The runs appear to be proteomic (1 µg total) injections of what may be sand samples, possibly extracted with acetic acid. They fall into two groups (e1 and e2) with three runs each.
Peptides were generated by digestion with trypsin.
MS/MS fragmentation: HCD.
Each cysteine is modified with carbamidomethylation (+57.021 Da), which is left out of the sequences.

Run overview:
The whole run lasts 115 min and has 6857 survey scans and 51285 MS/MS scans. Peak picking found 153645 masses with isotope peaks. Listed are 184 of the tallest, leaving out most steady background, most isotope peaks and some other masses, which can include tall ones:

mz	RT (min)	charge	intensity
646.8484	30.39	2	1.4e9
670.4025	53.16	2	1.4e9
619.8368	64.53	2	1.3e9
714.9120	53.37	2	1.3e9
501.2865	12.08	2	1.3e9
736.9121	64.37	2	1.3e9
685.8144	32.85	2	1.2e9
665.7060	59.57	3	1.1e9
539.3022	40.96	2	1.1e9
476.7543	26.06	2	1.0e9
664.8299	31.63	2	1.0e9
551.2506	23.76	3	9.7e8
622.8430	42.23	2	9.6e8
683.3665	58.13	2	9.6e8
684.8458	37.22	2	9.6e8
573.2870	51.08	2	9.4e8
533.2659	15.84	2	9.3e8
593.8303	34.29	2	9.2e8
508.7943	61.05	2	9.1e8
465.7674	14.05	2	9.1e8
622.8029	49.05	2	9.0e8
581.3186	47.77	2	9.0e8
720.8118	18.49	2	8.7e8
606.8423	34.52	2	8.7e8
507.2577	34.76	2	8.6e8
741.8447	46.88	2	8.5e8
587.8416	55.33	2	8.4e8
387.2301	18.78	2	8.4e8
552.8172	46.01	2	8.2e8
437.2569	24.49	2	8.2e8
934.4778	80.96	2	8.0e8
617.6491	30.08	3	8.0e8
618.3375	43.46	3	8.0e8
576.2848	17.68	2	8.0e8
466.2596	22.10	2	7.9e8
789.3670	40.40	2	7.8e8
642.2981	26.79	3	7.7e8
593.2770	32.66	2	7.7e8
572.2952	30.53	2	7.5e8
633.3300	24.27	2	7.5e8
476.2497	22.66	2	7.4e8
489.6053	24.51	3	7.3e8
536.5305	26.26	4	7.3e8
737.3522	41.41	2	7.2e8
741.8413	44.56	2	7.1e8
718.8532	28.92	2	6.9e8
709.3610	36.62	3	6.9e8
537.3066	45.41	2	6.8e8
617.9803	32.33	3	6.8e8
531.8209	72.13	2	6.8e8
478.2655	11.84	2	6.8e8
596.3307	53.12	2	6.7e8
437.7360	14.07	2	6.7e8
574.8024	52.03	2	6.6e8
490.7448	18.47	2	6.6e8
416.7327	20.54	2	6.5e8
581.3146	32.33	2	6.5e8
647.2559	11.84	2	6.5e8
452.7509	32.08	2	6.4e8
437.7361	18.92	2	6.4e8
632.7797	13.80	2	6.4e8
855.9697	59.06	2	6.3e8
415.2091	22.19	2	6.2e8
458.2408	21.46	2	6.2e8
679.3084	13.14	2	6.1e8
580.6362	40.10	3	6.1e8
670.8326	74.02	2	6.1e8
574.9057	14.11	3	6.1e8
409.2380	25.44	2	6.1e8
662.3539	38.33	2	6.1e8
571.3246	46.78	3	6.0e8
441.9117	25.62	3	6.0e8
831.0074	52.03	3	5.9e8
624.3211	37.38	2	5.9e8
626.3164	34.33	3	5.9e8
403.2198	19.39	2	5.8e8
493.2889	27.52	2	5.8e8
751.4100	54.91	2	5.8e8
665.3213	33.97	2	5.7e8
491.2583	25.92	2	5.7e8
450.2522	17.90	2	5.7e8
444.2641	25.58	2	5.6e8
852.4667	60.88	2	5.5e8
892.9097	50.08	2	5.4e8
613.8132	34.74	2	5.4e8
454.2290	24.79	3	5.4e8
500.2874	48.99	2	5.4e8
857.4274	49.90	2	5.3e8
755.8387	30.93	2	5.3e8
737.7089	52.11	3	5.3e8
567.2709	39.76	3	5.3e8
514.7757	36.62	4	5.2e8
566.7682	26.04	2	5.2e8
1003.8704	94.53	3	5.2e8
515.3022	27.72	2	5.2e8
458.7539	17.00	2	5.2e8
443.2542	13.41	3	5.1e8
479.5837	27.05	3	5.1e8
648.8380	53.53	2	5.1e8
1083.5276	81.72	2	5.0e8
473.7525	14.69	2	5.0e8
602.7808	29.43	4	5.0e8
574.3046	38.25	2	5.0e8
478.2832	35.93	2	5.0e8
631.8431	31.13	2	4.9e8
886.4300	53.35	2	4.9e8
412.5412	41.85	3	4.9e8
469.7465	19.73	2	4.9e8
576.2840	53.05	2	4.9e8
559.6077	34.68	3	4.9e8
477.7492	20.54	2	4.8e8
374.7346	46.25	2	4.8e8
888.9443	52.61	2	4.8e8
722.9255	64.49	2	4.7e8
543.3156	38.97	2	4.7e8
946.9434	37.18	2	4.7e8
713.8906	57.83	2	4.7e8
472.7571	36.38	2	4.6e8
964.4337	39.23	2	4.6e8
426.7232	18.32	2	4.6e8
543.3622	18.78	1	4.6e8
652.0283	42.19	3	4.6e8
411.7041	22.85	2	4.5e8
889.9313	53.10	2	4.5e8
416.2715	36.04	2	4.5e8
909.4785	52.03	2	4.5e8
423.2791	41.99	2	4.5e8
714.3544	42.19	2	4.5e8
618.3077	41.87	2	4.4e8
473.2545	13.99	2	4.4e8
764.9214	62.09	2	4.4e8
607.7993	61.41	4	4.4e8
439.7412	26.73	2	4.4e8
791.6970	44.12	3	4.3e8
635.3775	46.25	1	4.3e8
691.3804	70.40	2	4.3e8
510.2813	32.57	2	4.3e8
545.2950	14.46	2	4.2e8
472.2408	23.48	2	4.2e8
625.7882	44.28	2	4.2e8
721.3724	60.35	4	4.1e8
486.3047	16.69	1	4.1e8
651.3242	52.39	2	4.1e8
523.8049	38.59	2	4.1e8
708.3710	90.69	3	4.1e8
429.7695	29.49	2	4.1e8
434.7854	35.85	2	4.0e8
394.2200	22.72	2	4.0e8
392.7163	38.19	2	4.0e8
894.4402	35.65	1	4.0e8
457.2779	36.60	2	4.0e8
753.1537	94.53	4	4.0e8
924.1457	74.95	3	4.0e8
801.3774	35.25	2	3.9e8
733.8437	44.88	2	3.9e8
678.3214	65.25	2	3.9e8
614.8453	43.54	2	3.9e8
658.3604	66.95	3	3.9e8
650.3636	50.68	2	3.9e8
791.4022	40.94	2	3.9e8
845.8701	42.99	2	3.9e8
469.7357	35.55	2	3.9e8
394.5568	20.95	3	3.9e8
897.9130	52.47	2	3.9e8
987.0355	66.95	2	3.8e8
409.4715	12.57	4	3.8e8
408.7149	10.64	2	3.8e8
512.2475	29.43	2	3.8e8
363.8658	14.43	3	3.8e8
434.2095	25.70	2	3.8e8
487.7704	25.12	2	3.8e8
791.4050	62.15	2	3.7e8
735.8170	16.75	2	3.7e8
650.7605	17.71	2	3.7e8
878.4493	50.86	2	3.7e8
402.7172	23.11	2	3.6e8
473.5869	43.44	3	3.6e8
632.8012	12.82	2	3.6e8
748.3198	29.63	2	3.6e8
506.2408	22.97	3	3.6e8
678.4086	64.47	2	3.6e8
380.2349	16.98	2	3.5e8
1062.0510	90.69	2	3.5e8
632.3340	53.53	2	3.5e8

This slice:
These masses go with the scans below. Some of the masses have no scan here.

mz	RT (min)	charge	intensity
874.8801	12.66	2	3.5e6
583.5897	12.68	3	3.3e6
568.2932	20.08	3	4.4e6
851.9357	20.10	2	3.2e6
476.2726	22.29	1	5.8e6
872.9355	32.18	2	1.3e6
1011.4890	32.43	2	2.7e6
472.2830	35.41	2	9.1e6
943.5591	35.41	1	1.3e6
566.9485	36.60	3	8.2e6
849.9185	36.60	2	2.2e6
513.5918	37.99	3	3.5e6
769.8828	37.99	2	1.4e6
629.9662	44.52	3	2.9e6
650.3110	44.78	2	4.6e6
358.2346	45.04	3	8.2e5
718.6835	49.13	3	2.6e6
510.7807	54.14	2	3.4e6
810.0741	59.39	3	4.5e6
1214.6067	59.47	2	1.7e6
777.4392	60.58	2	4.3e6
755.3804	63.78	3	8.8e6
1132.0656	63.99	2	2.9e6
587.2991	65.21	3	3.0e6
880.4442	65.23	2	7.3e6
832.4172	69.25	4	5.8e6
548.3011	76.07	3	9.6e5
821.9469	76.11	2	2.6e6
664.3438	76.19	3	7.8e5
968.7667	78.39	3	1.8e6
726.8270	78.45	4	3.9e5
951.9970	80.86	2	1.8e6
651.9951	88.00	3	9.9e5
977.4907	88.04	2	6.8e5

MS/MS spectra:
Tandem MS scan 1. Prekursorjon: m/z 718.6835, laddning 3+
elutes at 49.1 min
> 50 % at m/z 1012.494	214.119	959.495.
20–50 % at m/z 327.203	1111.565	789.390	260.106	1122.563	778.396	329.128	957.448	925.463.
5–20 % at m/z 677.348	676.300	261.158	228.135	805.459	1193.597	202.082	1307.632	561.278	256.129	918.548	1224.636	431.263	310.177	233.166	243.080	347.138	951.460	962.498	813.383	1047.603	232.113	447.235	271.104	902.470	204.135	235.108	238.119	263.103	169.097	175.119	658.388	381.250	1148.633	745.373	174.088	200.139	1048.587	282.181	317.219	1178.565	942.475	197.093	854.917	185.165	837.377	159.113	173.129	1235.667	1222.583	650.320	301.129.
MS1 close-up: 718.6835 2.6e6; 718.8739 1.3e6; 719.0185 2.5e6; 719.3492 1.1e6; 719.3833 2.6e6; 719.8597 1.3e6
Ion assignments:
y2 +YK: 310.18
y3 +H: 447.24
y4 +N: 561.28
y5 +D: 676.30
y6 +L: 789.39
y7 +I: 902.47
y8 +G: 959.50
y9 +Y: 1122.56
y10 +A: 1193.60
y11 +N: 1307.63
y16^2+: 854.92
b2 +VC: 260.11
b3 +S: 347.14
y8-17: 942.48
y13-18^2+: 745.37
b3-18: 329.13
a2: 232.11
internal GSG: 202.08
Likeliest peptide: VCSVGSGSLNAYGILDNHYK [99%]

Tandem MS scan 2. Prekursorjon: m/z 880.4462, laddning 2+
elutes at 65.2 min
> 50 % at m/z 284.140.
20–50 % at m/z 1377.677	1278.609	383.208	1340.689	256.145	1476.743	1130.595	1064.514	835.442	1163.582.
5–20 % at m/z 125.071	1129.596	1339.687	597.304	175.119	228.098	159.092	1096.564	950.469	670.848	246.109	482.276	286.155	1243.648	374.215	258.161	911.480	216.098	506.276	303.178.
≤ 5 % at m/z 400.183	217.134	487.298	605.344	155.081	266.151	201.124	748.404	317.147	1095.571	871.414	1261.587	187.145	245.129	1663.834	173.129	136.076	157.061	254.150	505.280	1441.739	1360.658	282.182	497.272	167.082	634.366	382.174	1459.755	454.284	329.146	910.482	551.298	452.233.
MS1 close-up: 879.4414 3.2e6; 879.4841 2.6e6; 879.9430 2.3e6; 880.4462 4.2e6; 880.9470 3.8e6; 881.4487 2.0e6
Ion assignments:
y1 +R: 175.12
y3 +GA: 303.18
y4 +A: 374.22
y5 +L: 487.30
y6 +F: 634.37
y7 +N: 748.40
y8 +S: 835.44
y9 +D: 950.47
y10 +N: 1064.51
y11 +V: 1163.58
y12 +D: 1278.61
y13 +V: 1377.68
y14 +V: 1476.74
b2 +PW: 284.14
b3 +V: 383.21
b4 +V: 482.28
b5 +D: 597.30
y12-17: 1261.59
y13-17: 1360.66
a2: 256.15
a4: 454.28
internal WV-28: 258.16
internal WV: 286.16
internal DVN: 329.15
immonium W: 159.09
Likeliest peptide: PWVVDVNDSNFLAGAR [99%]

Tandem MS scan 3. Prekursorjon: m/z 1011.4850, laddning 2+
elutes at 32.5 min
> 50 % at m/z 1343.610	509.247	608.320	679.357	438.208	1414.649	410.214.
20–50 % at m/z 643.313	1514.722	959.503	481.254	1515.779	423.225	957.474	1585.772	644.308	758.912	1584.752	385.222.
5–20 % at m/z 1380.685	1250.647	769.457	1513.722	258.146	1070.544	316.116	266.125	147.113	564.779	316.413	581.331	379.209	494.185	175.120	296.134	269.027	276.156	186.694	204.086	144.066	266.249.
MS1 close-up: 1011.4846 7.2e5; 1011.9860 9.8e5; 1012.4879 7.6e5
Ion assignments:
y1 +K: 147.11
y2 +E: 276.16
y3 +F: 423.23
y5 +GY: 643.31
y8 +NSI: 957.47
y12: 1343.61
y13 +A: 1414.65
y14 +V: 1513.72
y15 +A: 1584.75
b5: 438.21
b6 +A: 509.25
b7 +V: 608.32
b8 +A: 679.36
y2-18: 258.15
a5: 410.21
a6: 481.25
internal GHA: 266.13
internal TGH: 296.13
internal HAVA: 379.21
Likeliest peptide: AATGHAVAPSSDNSIGYFEK [90%]

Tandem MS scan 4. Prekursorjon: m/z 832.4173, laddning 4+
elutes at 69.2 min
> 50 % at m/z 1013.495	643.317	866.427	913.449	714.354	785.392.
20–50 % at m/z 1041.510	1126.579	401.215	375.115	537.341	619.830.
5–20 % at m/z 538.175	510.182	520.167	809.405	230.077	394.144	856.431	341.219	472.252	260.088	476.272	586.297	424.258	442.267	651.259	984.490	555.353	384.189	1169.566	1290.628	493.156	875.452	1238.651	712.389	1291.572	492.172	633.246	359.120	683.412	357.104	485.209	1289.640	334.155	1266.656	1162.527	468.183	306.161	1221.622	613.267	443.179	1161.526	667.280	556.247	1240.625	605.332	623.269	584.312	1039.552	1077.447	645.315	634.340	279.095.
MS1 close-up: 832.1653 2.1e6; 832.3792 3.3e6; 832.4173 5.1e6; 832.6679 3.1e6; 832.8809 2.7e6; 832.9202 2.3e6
Ion assignments: no assignments
Likeliest peptide: none found
A peptide near this m/z would explain some peaks: SGDDYLFGGFESLEK/2 at m/z 832.38, with b3 260.09, b4 375.12, y4 476.27, b5 538.18, b6 651.26, y7 809.41, y8 866.43, y9 1013.50, y10 1126.58, y11 1289.64

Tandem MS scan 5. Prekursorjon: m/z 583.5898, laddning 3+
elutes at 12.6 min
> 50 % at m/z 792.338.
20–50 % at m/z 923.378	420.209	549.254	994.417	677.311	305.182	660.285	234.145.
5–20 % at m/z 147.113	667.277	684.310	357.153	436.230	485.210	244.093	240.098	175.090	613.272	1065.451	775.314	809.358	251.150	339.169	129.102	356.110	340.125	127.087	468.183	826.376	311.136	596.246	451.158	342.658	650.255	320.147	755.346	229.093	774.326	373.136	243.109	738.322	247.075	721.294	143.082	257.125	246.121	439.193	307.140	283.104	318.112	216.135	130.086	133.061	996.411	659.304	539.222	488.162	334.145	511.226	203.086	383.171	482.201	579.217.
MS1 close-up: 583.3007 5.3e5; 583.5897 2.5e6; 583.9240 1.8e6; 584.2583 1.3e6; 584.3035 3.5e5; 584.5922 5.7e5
Ion assignments:
y1 +K: 147.11
y2 +S: 234.15
y3 +A: 305.18
y4 +D: 420.21
y5 +E: 549.25
y6 +Q: 677.31
y7 +D: 792.34
y8 +M: 923.38
y9 +A: 994.42
y10 +A: 1065.45
b3 +GGN: 229.09
b4 +Q: 357.15
b5 +Q: 485.21
b6 +Q: 613.27
b7 +A: 684.31
b8 +A: 755.35
b9 +A: 826.38
y1-18: 129.10
y1-17: 130.09
y2-18: 216.14
y6-18: 659.30
y6-17: 660.29
y7-18: 774.33
y7-17: 775.31
b4-17: 340.13
b5-17: 468.18
b6-17: 596.25
b7-17: 667.28
b8-17: 738.32
b9-17: 809.36
internal AA: 143.08
internal AM-28: 175.09
internal AM: 203.09
internal NQ: 243.11
internal DQ: 244.09
internal MD: 247.08
internal QQ: 257.13
internal AMD: 318.11
internal DQE: 373.14
internal DQED: 488.16
Likeliest peptide: GGNQQQAAAMDQEDASK [99%]

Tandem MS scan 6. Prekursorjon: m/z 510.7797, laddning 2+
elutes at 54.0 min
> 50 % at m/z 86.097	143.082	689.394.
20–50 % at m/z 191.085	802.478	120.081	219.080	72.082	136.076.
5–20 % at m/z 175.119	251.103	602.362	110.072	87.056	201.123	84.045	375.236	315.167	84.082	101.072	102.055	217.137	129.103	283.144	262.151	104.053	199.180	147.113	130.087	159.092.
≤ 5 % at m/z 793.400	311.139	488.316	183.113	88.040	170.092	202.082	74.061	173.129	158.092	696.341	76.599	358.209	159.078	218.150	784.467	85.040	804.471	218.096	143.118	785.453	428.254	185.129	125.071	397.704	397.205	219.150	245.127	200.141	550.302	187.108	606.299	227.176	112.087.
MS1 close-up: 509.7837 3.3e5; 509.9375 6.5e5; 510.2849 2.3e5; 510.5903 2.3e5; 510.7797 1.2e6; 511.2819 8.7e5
Ion assignments:
y1 +R: 175.12
y2 +S: 262.15
y3 +L: 375.24
y4 +L: 488.32
y5 +N: 602.36
y6 +S: 689.39
y7 +I: 802.48
b2 +SM: 219.08
y1-17: 158.09
y2-17: 245.13
y3-17: 358.21
y7-18: 784.47
y7-17: 785.45
a2: 191.09
internal IS-28: 173.13
internal IS-18: 183.11
internal LL-28: 199.18
internal IS: 201.12
internal SN: 202.08
internal LL: 227.18
internal ISN: 315.17
internal ISNL: 428.25
immonium L/I: 86.10
immonium N: 87.06
immonium M: 104.05
immonium R-17: 112.09
Likeliest peptide: SMISNLLSR [99%]

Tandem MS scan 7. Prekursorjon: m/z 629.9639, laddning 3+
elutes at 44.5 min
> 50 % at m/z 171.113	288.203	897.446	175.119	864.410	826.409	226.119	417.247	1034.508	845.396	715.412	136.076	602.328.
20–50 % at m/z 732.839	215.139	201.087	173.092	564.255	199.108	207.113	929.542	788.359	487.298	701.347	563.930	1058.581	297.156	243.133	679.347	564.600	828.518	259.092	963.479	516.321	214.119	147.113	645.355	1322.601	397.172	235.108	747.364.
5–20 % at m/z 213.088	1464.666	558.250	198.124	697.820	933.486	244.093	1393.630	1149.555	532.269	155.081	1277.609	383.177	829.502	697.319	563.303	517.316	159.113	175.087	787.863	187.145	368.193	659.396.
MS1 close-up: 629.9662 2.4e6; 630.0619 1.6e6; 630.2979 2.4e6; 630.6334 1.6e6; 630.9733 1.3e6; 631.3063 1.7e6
Ion assignments:
y1 +R: 175.12
y2 +L: 288.20
y3 +E: 417.25
y4 +D: 532.27
y5 +F: 679.35
y6 +F: 826.41
y7 +A: 897.45
y8 +H: 1034.51
y10 +CQ: 1322.60
y11 +A: 1393.63
y11^2+: 697.32
y12 +A: 1464.67
y12^2+: 732.84
y14^2+ +PQ: 845.40
y14^3+: 563.93
b2 +PT: 199.11
y13-18^2+: 787.86
y13-17^2+: 788.36
a2: 171.11
internal PQA: 297.16
internal PQAA: 368.19
y11^2+ M+1: 697.82
Likeliest peptide: PTPQAACQHAFFDELR [99%]

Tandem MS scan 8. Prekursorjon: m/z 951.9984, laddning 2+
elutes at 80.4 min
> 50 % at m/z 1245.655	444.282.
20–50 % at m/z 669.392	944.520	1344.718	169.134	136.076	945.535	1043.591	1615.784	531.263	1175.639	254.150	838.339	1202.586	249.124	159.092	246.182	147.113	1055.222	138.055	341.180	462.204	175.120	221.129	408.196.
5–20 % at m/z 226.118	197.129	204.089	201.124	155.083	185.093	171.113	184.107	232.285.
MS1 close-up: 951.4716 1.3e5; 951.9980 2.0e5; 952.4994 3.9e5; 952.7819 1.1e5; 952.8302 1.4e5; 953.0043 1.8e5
Ion assignments: no assignments
Likeliest peptide: no confident match

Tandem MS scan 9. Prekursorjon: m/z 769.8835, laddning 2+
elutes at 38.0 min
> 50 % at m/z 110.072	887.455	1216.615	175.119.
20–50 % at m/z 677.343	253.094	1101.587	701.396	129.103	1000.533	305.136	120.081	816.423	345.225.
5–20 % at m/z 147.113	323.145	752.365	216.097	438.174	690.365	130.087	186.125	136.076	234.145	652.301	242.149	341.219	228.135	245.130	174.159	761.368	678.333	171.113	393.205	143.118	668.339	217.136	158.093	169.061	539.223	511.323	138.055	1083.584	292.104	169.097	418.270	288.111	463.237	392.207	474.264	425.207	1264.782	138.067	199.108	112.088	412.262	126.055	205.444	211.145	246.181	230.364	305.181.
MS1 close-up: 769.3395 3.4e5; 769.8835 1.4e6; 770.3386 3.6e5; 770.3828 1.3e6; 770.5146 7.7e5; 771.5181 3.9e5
Ion assignments:
y1 +R: 175.12
y3 +GL: 345.23
y4 +E: 474.26
y6 +QV: 701.40
y7 +D: 816.42
y8 +A: 887.46
y9 +L: 1000.53
y10 +T: 1101.59
y11 +D: 1216.62
y12^2+ +H: 677.34
b3 +GQH: 323.15
b4 +D: 438.17
b5 +T: 539.22
b6 +L: 652.30
y10-18: 1083.58
y12-18^2+: 668.34
b2-17: 169.06
b3-18: 305.14
a2: 158.09
p-17^2+: 761.37
internal GL-28: 143.12
internal GL: 171.11
internal QV: 228.14
internal HD: 253.09
immonium H: 110.07
immonium R-17: 112.09
Likeliest peptide: GQHDTLADQVEGLR [99%]

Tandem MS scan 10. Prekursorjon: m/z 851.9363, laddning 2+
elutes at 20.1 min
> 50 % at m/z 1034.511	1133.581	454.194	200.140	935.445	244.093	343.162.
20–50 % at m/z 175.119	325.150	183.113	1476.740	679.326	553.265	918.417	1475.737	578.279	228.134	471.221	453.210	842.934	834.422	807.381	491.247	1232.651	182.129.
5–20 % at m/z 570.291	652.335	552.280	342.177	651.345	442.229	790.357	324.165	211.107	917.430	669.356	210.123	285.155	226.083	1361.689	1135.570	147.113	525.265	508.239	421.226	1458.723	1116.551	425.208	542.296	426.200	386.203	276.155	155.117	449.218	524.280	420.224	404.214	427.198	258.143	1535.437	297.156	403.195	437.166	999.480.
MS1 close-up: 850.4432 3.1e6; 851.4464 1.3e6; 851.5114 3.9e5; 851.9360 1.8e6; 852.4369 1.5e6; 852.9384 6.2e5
Ion assignments:
y1 +K: 147.11
y2 +E: 276.16
y3 +Q: 404.21
y4 +S: 491.25
y5 +S: 578.28
y6 +T: 679.33
y7 +Q: 807.38
y8 +Q: 935.45
y9 +V: 1034.51
y10 +V: 1133.58
y11 +V: 1232.65
y12 +E: 1361.69
y13 +N: 1475.74
b2 +QV: 228.13
b3 +N: 342.18
b4 +E: 471.22
b5 +V: 570.29
b6 +V: 669.36
y2-18: 258.14
y3-18: 386.20
y7-17: 790.36
y8-18: 917.43
y8-17: 918.42
y10-17: 1116.55
b2-18: 210.12
b2-17: 211.11
b3-18: 324.17
b3-17: 325.15
b4-18: 453.21
b4-17: 454.19
b5-18: 552.28
b5-17: 553.27
b6-18: 651.35
b6-17: 652.34
a2: 200.14
a5: 542.30
p-18^2+: 842.93
internal NE-18: 226.08
internal NE: 244.09
internal VNE: 343.16
internal VNEV: 442.23
y13 M+1: 1476.74
Likeliest peptide: QVNEVVVQQTSSQEK [99%]

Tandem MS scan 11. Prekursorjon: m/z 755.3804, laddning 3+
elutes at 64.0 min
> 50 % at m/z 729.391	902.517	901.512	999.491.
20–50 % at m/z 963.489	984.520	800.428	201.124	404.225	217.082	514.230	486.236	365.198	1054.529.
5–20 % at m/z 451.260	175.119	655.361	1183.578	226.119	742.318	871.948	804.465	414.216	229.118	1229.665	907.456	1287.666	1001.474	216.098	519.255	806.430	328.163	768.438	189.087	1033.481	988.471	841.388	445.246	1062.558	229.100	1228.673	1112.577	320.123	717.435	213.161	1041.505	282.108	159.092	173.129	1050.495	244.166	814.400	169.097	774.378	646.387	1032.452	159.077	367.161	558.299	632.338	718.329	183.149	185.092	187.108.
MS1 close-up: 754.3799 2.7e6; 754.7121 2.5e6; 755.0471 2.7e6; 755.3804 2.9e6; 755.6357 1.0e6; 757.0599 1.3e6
Ion assignments:
y1 +R: 175.12
y4 +SAA: 404.23
y5 +D: 519.26
y6 +L: 632.34
y7 +P: 729.39
y7^2+: 365.20
y8 +A: 800.43
y9 +Y: 963.49
y10 +V: 1062.56
y13 +GPA: 1287.67
b2 +SE: 217.08
b10: 1033.48
y11-18^2+: 558.30
a2: 189.09
internal GPA: 226.12
internal PFTV: 445.25
Likeliest peptide: SESEPFTVVGPAVYAPLDSAAR as its M+1 isotope [99%]

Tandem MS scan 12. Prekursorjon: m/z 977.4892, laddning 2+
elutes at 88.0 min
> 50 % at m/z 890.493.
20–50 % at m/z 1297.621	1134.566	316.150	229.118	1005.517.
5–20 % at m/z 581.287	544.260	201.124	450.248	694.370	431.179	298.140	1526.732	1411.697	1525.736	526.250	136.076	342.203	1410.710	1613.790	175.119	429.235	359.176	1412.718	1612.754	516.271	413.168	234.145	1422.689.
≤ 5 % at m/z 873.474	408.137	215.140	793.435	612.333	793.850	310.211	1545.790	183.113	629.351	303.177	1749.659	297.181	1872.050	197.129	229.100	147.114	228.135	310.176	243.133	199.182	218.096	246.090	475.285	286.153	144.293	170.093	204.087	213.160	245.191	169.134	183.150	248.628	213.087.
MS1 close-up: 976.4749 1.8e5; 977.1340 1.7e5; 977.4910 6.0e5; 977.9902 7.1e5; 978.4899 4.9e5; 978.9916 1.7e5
Ion assignments:
y1 +R: 175.12
y2 +Q: 303.18
y3 +F: 450.25
y4 +M: 581.29
y5 +L: 694.37
y6 +V: 793.44
y7 +P: 890.49
y8 +D: 1005.52
y9 +E: 1134.57
y10 +Y: 1297.62
y11 +L: 1410.71
y12 +D: 1525.74
y13 +S: 1612.75
b2 +LD: 229.12
b3 +L: 342.20
b4 +S: 429.24
b5 +D: 544.26
y2-17: 286.15
y7-17: 873.47
b5-18: 526.25
a2: 201.12
internal PV-28: 169.13
internal PV: 197.13
internal DP: 213.09
internal VL: 213.16
internal DLS-18: 298.14
internal PVL: 310.21
internal DLS: 316.15
internal YED: 408.14
internal DLSD: 431.18
immonium Y: 136.08
y12 M+1: 1526.73
Likeliest peptide: LDLSDLYEDPVLMFQR [99%]

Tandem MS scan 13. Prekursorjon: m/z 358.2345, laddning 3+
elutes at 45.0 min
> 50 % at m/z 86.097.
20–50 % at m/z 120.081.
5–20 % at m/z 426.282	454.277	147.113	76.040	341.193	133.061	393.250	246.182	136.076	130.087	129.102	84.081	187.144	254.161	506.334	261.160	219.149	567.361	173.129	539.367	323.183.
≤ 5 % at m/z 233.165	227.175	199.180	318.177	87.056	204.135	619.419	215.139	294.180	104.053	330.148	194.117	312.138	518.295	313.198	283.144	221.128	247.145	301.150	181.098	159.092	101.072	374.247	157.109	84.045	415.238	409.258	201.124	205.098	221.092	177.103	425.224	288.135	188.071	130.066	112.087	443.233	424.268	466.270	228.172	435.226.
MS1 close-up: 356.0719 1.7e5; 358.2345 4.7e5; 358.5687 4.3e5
Ion assignments:
y1 +K: 147.11
y2 +V: 246.18
y3 +F: 393.25
y4 +I: 506.33
y5 +L: 619.42
b2 +RP: 254.16
b3 +S: 341.19
b4 +I: 454.28
b5 +L: 567.36
y1-18: 129.10
y1-17: 130.09
y2-18: 228.17
b3-18: 323.18
a3: 313.20
a4: 426.28
a5: 539.37
internal SI-28: 173.13
internal IL-28: 199.18
internal SI: 201.12
internal FV-28: 219.15
internal IL: 227.18
internal IF-28: 233.17
internal FV: 247.15
internal IF: 261.16
internal LIF: 374.25
immonium K-17: 84.08
immonium L/I: 86.10
immonium R-17: 112.09
immonium F: 120.08
Likeliest peptide: RPSILIFVK [99%]

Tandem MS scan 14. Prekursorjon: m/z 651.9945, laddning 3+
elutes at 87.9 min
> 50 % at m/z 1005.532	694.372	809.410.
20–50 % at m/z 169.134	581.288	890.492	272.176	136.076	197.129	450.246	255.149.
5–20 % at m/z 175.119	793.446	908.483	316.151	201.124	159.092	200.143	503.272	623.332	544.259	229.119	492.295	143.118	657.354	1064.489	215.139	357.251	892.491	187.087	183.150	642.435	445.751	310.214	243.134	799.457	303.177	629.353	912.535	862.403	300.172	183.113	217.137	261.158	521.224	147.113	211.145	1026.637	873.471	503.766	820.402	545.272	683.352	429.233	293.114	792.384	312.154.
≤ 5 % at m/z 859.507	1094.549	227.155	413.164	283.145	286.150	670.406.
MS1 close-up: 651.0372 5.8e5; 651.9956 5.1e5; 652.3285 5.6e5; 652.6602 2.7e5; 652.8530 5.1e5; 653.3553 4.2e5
Same neutral mass as scan 12, in a different charge state and at about the same time. Recurring here: scan 12's y1, y2, y3, y4, y5, y6, y7 and y8.
Ion assignments:
y1 +R: 175.12
y2 +Q: 303.18
y3 +F: 450.25
y4 +M: 581.29
y5 +L: 694.37
y6 +V: 793.45
y7 +P: 890.49
y7^2+: 445.75
y8 +D: 1005.53
y8^2+: 503.27
b2 +LD: 229.12
b4 +LS: 429.23
b5 +D: 544.26
b6 +L: 657.35
b7 +Y: 820.40
b9 +ED: 1064.49
y2-17: 286.15
y7-17: 873.47
a2: 201.12
a6: 629.35
internal PV-28: 169.13
internal PV: 197.13
internal YE: 293.11
internal PVL: 310.21
internal DPV: 312.15
internal DLS: 316.15
internal DLYE: 521.22
immonium Y: 136.08
Likeliest peptide: LDLSDLYEDPVLMFQR [99%]
Further peaks fit a co-eluting peptide: WLPVWMGFLR/2 at m/z 652.85, with b2 300.17, y4 492.30, y5 623.33, y6 809.41, y7 908.48

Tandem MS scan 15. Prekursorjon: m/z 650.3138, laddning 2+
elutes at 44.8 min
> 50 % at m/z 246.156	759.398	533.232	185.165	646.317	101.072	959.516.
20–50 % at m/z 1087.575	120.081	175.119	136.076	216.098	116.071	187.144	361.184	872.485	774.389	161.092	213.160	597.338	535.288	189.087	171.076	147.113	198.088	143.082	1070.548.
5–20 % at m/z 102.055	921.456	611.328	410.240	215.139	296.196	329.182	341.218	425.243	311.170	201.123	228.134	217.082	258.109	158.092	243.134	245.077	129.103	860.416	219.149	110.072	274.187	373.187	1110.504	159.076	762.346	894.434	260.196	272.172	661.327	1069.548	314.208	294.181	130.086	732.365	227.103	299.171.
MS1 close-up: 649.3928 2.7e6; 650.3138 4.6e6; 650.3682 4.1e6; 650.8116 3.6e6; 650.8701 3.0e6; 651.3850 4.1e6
Ion assignments:
y1 +R: 175.12
y5: 611.33
y6 +Y: 774.39
y7 +F: 921.46
b2 +TG: 159.08
b3 +G: 216.10
y1-17: 158.09
b3-18: 198.09
immonium E: 102.06
immonium H: 110.07
immonium F: 120.08
immonium Y: 136.08
Likeliest peptide: TGGYFYGEHLR [85%]

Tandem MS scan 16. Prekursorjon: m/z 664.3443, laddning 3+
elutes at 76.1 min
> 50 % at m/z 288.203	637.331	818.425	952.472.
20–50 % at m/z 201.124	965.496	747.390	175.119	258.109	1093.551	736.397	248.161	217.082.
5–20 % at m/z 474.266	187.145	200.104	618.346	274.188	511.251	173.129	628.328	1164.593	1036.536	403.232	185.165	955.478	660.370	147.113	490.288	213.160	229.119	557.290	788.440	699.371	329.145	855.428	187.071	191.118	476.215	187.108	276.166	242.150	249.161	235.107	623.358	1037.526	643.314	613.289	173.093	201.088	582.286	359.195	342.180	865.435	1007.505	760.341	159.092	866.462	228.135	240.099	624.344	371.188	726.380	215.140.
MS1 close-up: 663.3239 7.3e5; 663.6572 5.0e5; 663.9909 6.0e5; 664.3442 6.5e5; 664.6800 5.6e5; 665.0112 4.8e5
Ion assignments:
y1 +K: 147.11
y2 +T: 248.16
y4 +LE: 490.29
y5 +Q: 618.35
y6 +E: 747.39
y7 +A: 818.43
y8 +F: 965.50
y9 +A: 1036.54
y10 +G: 1093.55
y11 +A: 1164.59
b2 +VS: 187.11
b6: 557.29
b7 +A: 628.33
b8 +A: 699.37
b11 +QAG: 955.48
y3-18: 359.20
internal AGA: 200.10
internal GEA-18: 240.10
internal GEA: 258.11
internal AEQ: 329.15
internal AAAQ: 342.18
internal FAEQ: 476.22
Likeliest peptide: VSLGEAAAQAGAFAEQLETK [99%]
Further peaks fit a co-eluting peptide: LTDEATEYISEVYADIR/3 at m/z 663.32, with y1 175.12, b2 215.14, y2 288.20, y3 403.23, y4 474.27, y5 637.33, y6 736.40, b7 760.34, y8 952.47

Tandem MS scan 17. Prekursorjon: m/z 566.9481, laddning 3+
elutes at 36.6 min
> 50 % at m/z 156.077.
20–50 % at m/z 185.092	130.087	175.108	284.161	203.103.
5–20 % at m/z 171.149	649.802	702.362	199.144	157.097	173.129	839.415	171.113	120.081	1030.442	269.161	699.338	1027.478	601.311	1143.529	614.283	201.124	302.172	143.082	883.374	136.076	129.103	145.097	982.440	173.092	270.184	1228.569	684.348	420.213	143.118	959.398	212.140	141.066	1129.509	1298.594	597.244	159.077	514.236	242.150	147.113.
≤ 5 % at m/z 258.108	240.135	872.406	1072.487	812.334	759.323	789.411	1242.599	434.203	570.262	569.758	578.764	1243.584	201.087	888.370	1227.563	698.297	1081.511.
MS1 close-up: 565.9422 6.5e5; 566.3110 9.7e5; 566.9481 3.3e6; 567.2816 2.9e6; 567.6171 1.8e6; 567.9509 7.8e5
Ion assignments:
y1 +H: 156.08
y2 +I: 269.16
y5 +GQF: 601.31
y6 +T: 702.36
y7 +H: 839.42
y7^2+: 420.21
y9 +GM: 1027.48
y10^2+ +E: 578.76
y11 +A: 1227.56
y11^2+: 614.28
y12 +A: 1298.59
y12^2+: 649.80
y13^2+ +V: 699.34
b2 +TT: 203.10
b3 +V: 302.17
y6-18: 684.35
y10-18^2+: 569.76
b2-18: 185.09
b3-18: 284.16
a2: 175.11
internal TG-18: 141.07
internal AA: 143.08
internal VA-28: 143.12
internal TG: 159.08
internal VA: 171.11
internal VV-28: 171.15
internal AE-28: 173.09
internal TV-28: 173.13
internal VV: 199.14
internal AE: 201.09
internal TV: 201.12
internal VAA: 242.15
internal AEG: 258.11
internal VVA: 270.18
internal TGQF: 434.20
immonium F: 120.08
y10-18^2+ M+1: 570.26
Likeliest peptide: TTVVAAEGMHTGQFIH [99%]

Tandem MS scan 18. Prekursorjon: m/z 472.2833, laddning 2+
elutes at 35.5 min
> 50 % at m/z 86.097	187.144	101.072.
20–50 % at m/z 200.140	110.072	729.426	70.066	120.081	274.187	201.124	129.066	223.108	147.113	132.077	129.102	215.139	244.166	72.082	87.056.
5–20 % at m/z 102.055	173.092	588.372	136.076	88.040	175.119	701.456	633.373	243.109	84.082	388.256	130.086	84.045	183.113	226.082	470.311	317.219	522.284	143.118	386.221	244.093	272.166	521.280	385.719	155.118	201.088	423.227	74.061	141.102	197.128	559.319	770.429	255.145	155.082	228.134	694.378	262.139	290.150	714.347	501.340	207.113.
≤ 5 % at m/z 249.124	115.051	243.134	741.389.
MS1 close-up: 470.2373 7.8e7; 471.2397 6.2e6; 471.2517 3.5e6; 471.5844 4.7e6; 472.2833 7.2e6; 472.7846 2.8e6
Ion assignments:
y1 +K: 147.11
y3 +GL: 317.22
y4 +A: 388.26
y5 +L: 501.34
y6 +S: 588.37
y7 +L: 701.46
b2 +NQ: 243.11
y1-18: 129.10
y1-17: 130.09
b2-17: 226.08
a1: 87.06
immonium Q-17: 84.05
immonium K-17: 84.08
immonium L/I: 86.10
immonium Q: 101.07
Likeliest peptide: NQLSLAGLK [99%]
Further peaks fit a co-eluting peptide: GADIEGVHYVVPR/3 at m/z 471.25, with b2 129.07, y1 175.12, b3 244.09, y4 470.31, y5 633.37, y6 770.43

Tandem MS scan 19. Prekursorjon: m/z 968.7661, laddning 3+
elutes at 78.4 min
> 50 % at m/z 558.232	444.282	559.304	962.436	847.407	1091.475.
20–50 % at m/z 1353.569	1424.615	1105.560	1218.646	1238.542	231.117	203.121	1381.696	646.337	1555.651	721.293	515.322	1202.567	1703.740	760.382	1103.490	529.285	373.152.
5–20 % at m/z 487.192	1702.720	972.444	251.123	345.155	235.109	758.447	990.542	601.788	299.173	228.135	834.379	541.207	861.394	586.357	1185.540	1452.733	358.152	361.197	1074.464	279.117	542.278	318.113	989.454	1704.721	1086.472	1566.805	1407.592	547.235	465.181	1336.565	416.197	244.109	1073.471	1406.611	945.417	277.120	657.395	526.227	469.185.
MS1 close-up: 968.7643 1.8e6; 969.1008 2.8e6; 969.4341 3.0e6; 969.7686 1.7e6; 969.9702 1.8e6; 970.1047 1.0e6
Ion assignments:
y2 +WR: 361.20
y4 +PT: 559.30
y5 +S: 646.34
y6 +N: 760.38
y7 +S: 847.41
y8 +D: 962.44
y9 +E: 1091.48
y10 +F: 1238.54
y11 +D: 1353.57
y12 +A: 1424.62
y13 +M: 1555.65
y14 +F: 1702.72
b2 +MV: 231.12
b5 +INA: 529.29
b8 +MNS: 861.39
b10 +GA: 989.45
b11 +N: 1103.49
b12 +V: 1202.57
y4-17: 542.28
y8-17: 945.42
y9-18: 1073.47
y9-17: 1074.46
y11-17: 1336.57
y12-18: 1406.61
y12-17: 1407.59
b10-17: 972.44
b11-17: 1086.47
b12-17: 1185.54
a2: 203.12
internal IN: 228.14
internal FM-28: 251.12
internal FE: 277.12
internal FM: 279.12
internal INA: 299.17
internal MAD: 318.11
internal FMAD: 465.18
Likeliest peptide: MVINAMNSGANVFMADFEDSNSPTWR [99%]

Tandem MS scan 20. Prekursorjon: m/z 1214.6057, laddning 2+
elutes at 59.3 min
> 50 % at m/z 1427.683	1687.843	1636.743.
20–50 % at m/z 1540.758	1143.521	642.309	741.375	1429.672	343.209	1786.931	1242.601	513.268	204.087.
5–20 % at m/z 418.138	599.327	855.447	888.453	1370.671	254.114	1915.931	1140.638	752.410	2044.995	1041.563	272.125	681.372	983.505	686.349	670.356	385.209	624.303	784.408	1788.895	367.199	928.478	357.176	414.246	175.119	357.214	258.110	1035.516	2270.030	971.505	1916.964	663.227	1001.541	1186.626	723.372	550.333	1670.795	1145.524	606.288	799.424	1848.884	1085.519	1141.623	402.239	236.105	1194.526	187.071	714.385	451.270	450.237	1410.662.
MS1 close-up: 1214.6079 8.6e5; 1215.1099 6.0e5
Ion assignments:
y1 +R: 175.12
y3 +PA: 343.21
y4 +A: 414.25
y6 +GQ: 599.33
y7 +A: 670.36
y8 +N: 784.41
y9 +A: 855.45
y10 +Q: 983.51
y11 +C: 1143.52
y12 +V: 1242.60
y13 +Q: 1370.67
y14 +G: 1427.68
y15 +L: 1540.76
y16 +F: 1687.84
y17 +V: 1786.93
y18 +E: 1915.93
b3 +PSS: 272.13
b4 +I: 385.21
b5 +Q: 513.27
b6 +E: 642.31
b7 +V: 741.38
b8 +F: 888.45
b9 +L: 1001.54
b11 +GQ: 1186.63
y14-17: 1410.66
y16-17: 1670.80
b3-18: 254.11
b4-18: 367.20
b6-18: 624.30
b7-18: 723.37
a4: 357.21
internal QE: 258.11
internal QEV: 357.18
Likeliest peptide: PSSIQEVFLGQVCQANAGQAPAR [99%]

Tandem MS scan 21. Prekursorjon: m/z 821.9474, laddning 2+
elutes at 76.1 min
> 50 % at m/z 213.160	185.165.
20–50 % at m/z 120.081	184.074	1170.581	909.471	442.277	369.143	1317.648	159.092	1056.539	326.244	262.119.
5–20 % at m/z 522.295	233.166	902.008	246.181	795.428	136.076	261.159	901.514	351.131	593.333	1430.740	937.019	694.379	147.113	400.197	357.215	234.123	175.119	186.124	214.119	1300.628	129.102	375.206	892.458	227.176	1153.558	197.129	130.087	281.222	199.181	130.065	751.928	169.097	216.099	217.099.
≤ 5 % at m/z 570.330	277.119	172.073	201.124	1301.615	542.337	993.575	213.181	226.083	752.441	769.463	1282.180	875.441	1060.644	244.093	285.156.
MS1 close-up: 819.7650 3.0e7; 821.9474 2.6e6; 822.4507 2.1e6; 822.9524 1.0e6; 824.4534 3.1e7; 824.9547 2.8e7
Ion assignments:
y1 +K: 147.11
y2 +V: 246.18
y4 +FE: 522.30
y5 +A: 593.33
y6 +T: 694.38
y7 +T: 795.43
y8 +N: 909.47
y9 +F: 1056.54
y10 +N: 1170.58
y11 +F: 1317.65
y12 +L: 1430.74
b2 +VL: 213.16
b3 +L: 326.24
y1-18: 129.10
y1-17: 130.09
y3-18: 357.22
y10-17: 1153.56
y11-17: 1300.63
b5-17: 570.33
a2: 185.17
internal LL-28: 199.18
internal NT: 216.10
internal LL: 227.18
internal LF-28: 233.17
internal FN-28: 234.12
internal LF: 261.16
internal FN: 262.12
internal FE: 277.12
internal LFN: 375.21
immonium F: 120.08
Likeliest peptide: VLLFNFNTTAFEVK [99%]

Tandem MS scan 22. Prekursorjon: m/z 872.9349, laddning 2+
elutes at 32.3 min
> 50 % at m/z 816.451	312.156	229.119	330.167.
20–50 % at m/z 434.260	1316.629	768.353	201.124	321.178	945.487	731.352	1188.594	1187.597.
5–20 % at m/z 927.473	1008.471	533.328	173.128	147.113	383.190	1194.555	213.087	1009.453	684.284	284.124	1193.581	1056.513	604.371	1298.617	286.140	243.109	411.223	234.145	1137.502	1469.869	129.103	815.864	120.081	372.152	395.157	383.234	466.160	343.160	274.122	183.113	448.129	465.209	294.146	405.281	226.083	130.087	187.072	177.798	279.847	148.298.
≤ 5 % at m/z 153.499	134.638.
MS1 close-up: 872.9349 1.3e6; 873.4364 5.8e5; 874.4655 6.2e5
Ion assignments:
y1 +K: 147.11
y2 +S: 234.15
y3 +S: 321.18
y4 +L: 434.26
y5 +V: 533.33
y6 +A: 604.37
y8 +PD: 816.45
y9 +E: 945.49
y11 +NQ: 1187.60
y12 +E: 1316.63
b2 +VE: 229.12
b3 +T: 330.17
y1-18: 129.10
y1-17: 130.09
y9-18: 927.47
y10-17: 1056.51
y12-18: 1298.62
b3-18: 312.16
b4-18: 411.22
b9-18: 1008.47
b9-17: 1009.45
a2: 201.12
internal DA: 187.07
internal PD: 213.09
internal NQ: 243.11
internal PDA: 284.12
internal DAV: 286.14
internal VEN: 343.16
internal ENQ: 372.15
y11 M+1: 1188.59
Likeliest peptide: VETVENQEPDAVLSSK [99%]

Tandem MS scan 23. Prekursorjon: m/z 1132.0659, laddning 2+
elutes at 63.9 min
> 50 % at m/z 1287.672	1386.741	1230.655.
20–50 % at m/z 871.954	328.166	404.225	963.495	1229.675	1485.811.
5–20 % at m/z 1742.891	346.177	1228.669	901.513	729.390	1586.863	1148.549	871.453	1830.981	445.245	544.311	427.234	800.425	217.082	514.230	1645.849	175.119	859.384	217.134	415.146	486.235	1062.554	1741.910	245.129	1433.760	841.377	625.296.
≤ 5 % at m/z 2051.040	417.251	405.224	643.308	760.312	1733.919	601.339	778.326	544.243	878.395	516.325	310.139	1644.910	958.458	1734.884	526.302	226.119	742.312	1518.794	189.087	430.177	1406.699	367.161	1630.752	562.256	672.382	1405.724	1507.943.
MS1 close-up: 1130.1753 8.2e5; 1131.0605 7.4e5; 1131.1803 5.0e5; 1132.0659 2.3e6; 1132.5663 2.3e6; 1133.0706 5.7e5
Ion assignments:
y1 +R: 175.12
y4 +SAA: 404.23
y7 +PLD: 729.39
y8 +A: 800.43
y9 +Y: 963.50
y10 +V: 1062.55
y12 +PA: 1230.66
y13 +G: 1287.67
y14 +V: 1386.74
y15 +V: 1485.81
y16 +T: 1586.86
y17 +F: 1733.92
y18 +P: 1830.98
b2 +SE: 217.08
b7: 778.33
b4-18: 415.15
b7-18: 760.31
b8-18: 859.38
b9-18: 958.46
a2: 189.09
internal PF-28: 217.13
internal GPA: 226.12
internal PF: 245.13
internal PFT-18: 328.17
internal PFT: 346.18
internal PFTV: 445.25
internal PFTVV: 544.31
internal PFTVVG: 601.34
Likeliest peptide: SESEPFTVVGPAVYAPLDSAAR [99%]

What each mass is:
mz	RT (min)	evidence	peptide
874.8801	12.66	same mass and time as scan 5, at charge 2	GGNQQQAAAMDQEDASK
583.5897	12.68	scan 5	GGNQQQAAAMDQEDASK
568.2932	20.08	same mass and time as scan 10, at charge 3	QVNEVVVQQTSSQEK
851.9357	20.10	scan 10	QVNEVVVQQTSSQEK
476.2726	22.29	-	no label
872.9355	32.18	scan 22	VETVENQEPDAVLSSK
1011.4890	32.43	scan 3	AATGHAVAPSSDNSIGYFEK
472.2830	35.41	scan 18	NQLSLAGLK
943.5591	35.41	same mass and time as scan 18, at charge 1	NQLSLAGLK
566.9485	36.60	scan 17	TTVVAAEGMHTGQFIH
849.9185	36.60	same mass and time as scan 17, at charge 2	TTVVAAEGMHTGQFIH
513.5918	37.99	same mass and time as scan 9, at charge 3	GQHDTLADQVEGLR
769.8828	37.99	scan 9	GQHDTLADQVEGLR
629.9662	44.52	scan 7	PTPQAACQHAFFDELR
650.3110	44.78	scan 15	TGGYFYGEHLR
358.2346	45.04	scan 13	RPSILIFVK
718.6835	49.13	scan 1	VCSVGSGSLNAYGILDNHYK
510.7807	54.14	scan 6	SMISNLLSR
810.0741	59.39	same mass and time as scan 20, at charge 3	PSSIQEVFLGQVCQANAGQAPAR
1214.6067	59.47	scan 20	PSSIQEVFLGQVCQANAGQAPAR
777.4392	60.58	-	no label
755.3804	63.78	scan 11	SESEPFTVVGPAVYAPLDSAAR as its M+1 isotope
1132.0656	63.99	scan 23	SESEPFTVVGPAVYAPLDSAAR
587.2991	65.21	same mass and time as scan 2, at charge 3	PWVVDVNDSNFLAGAR
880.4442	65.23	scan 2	PWVVDVNDSNFLAGAR
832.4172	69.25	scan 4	no label
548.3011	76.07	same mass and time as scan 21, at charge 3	VLLFNFNTTAFEVK
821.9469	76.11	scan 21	VLLFNFNTTAFEVK
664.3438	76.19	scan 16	VSLGEAAAQAGAFAEQLETK
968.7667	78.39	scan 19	MVINAMNSGANVFMADFEDSNSPTWR
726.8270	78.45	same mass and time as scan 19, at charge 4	MVINAMNSGANVFMADFEDSNSPTWR
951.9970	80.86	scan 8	no label
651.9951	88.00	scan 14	LDLSDLYEDPVLMFQR
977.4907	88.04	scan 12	LDLSDLYEDPVLMFQR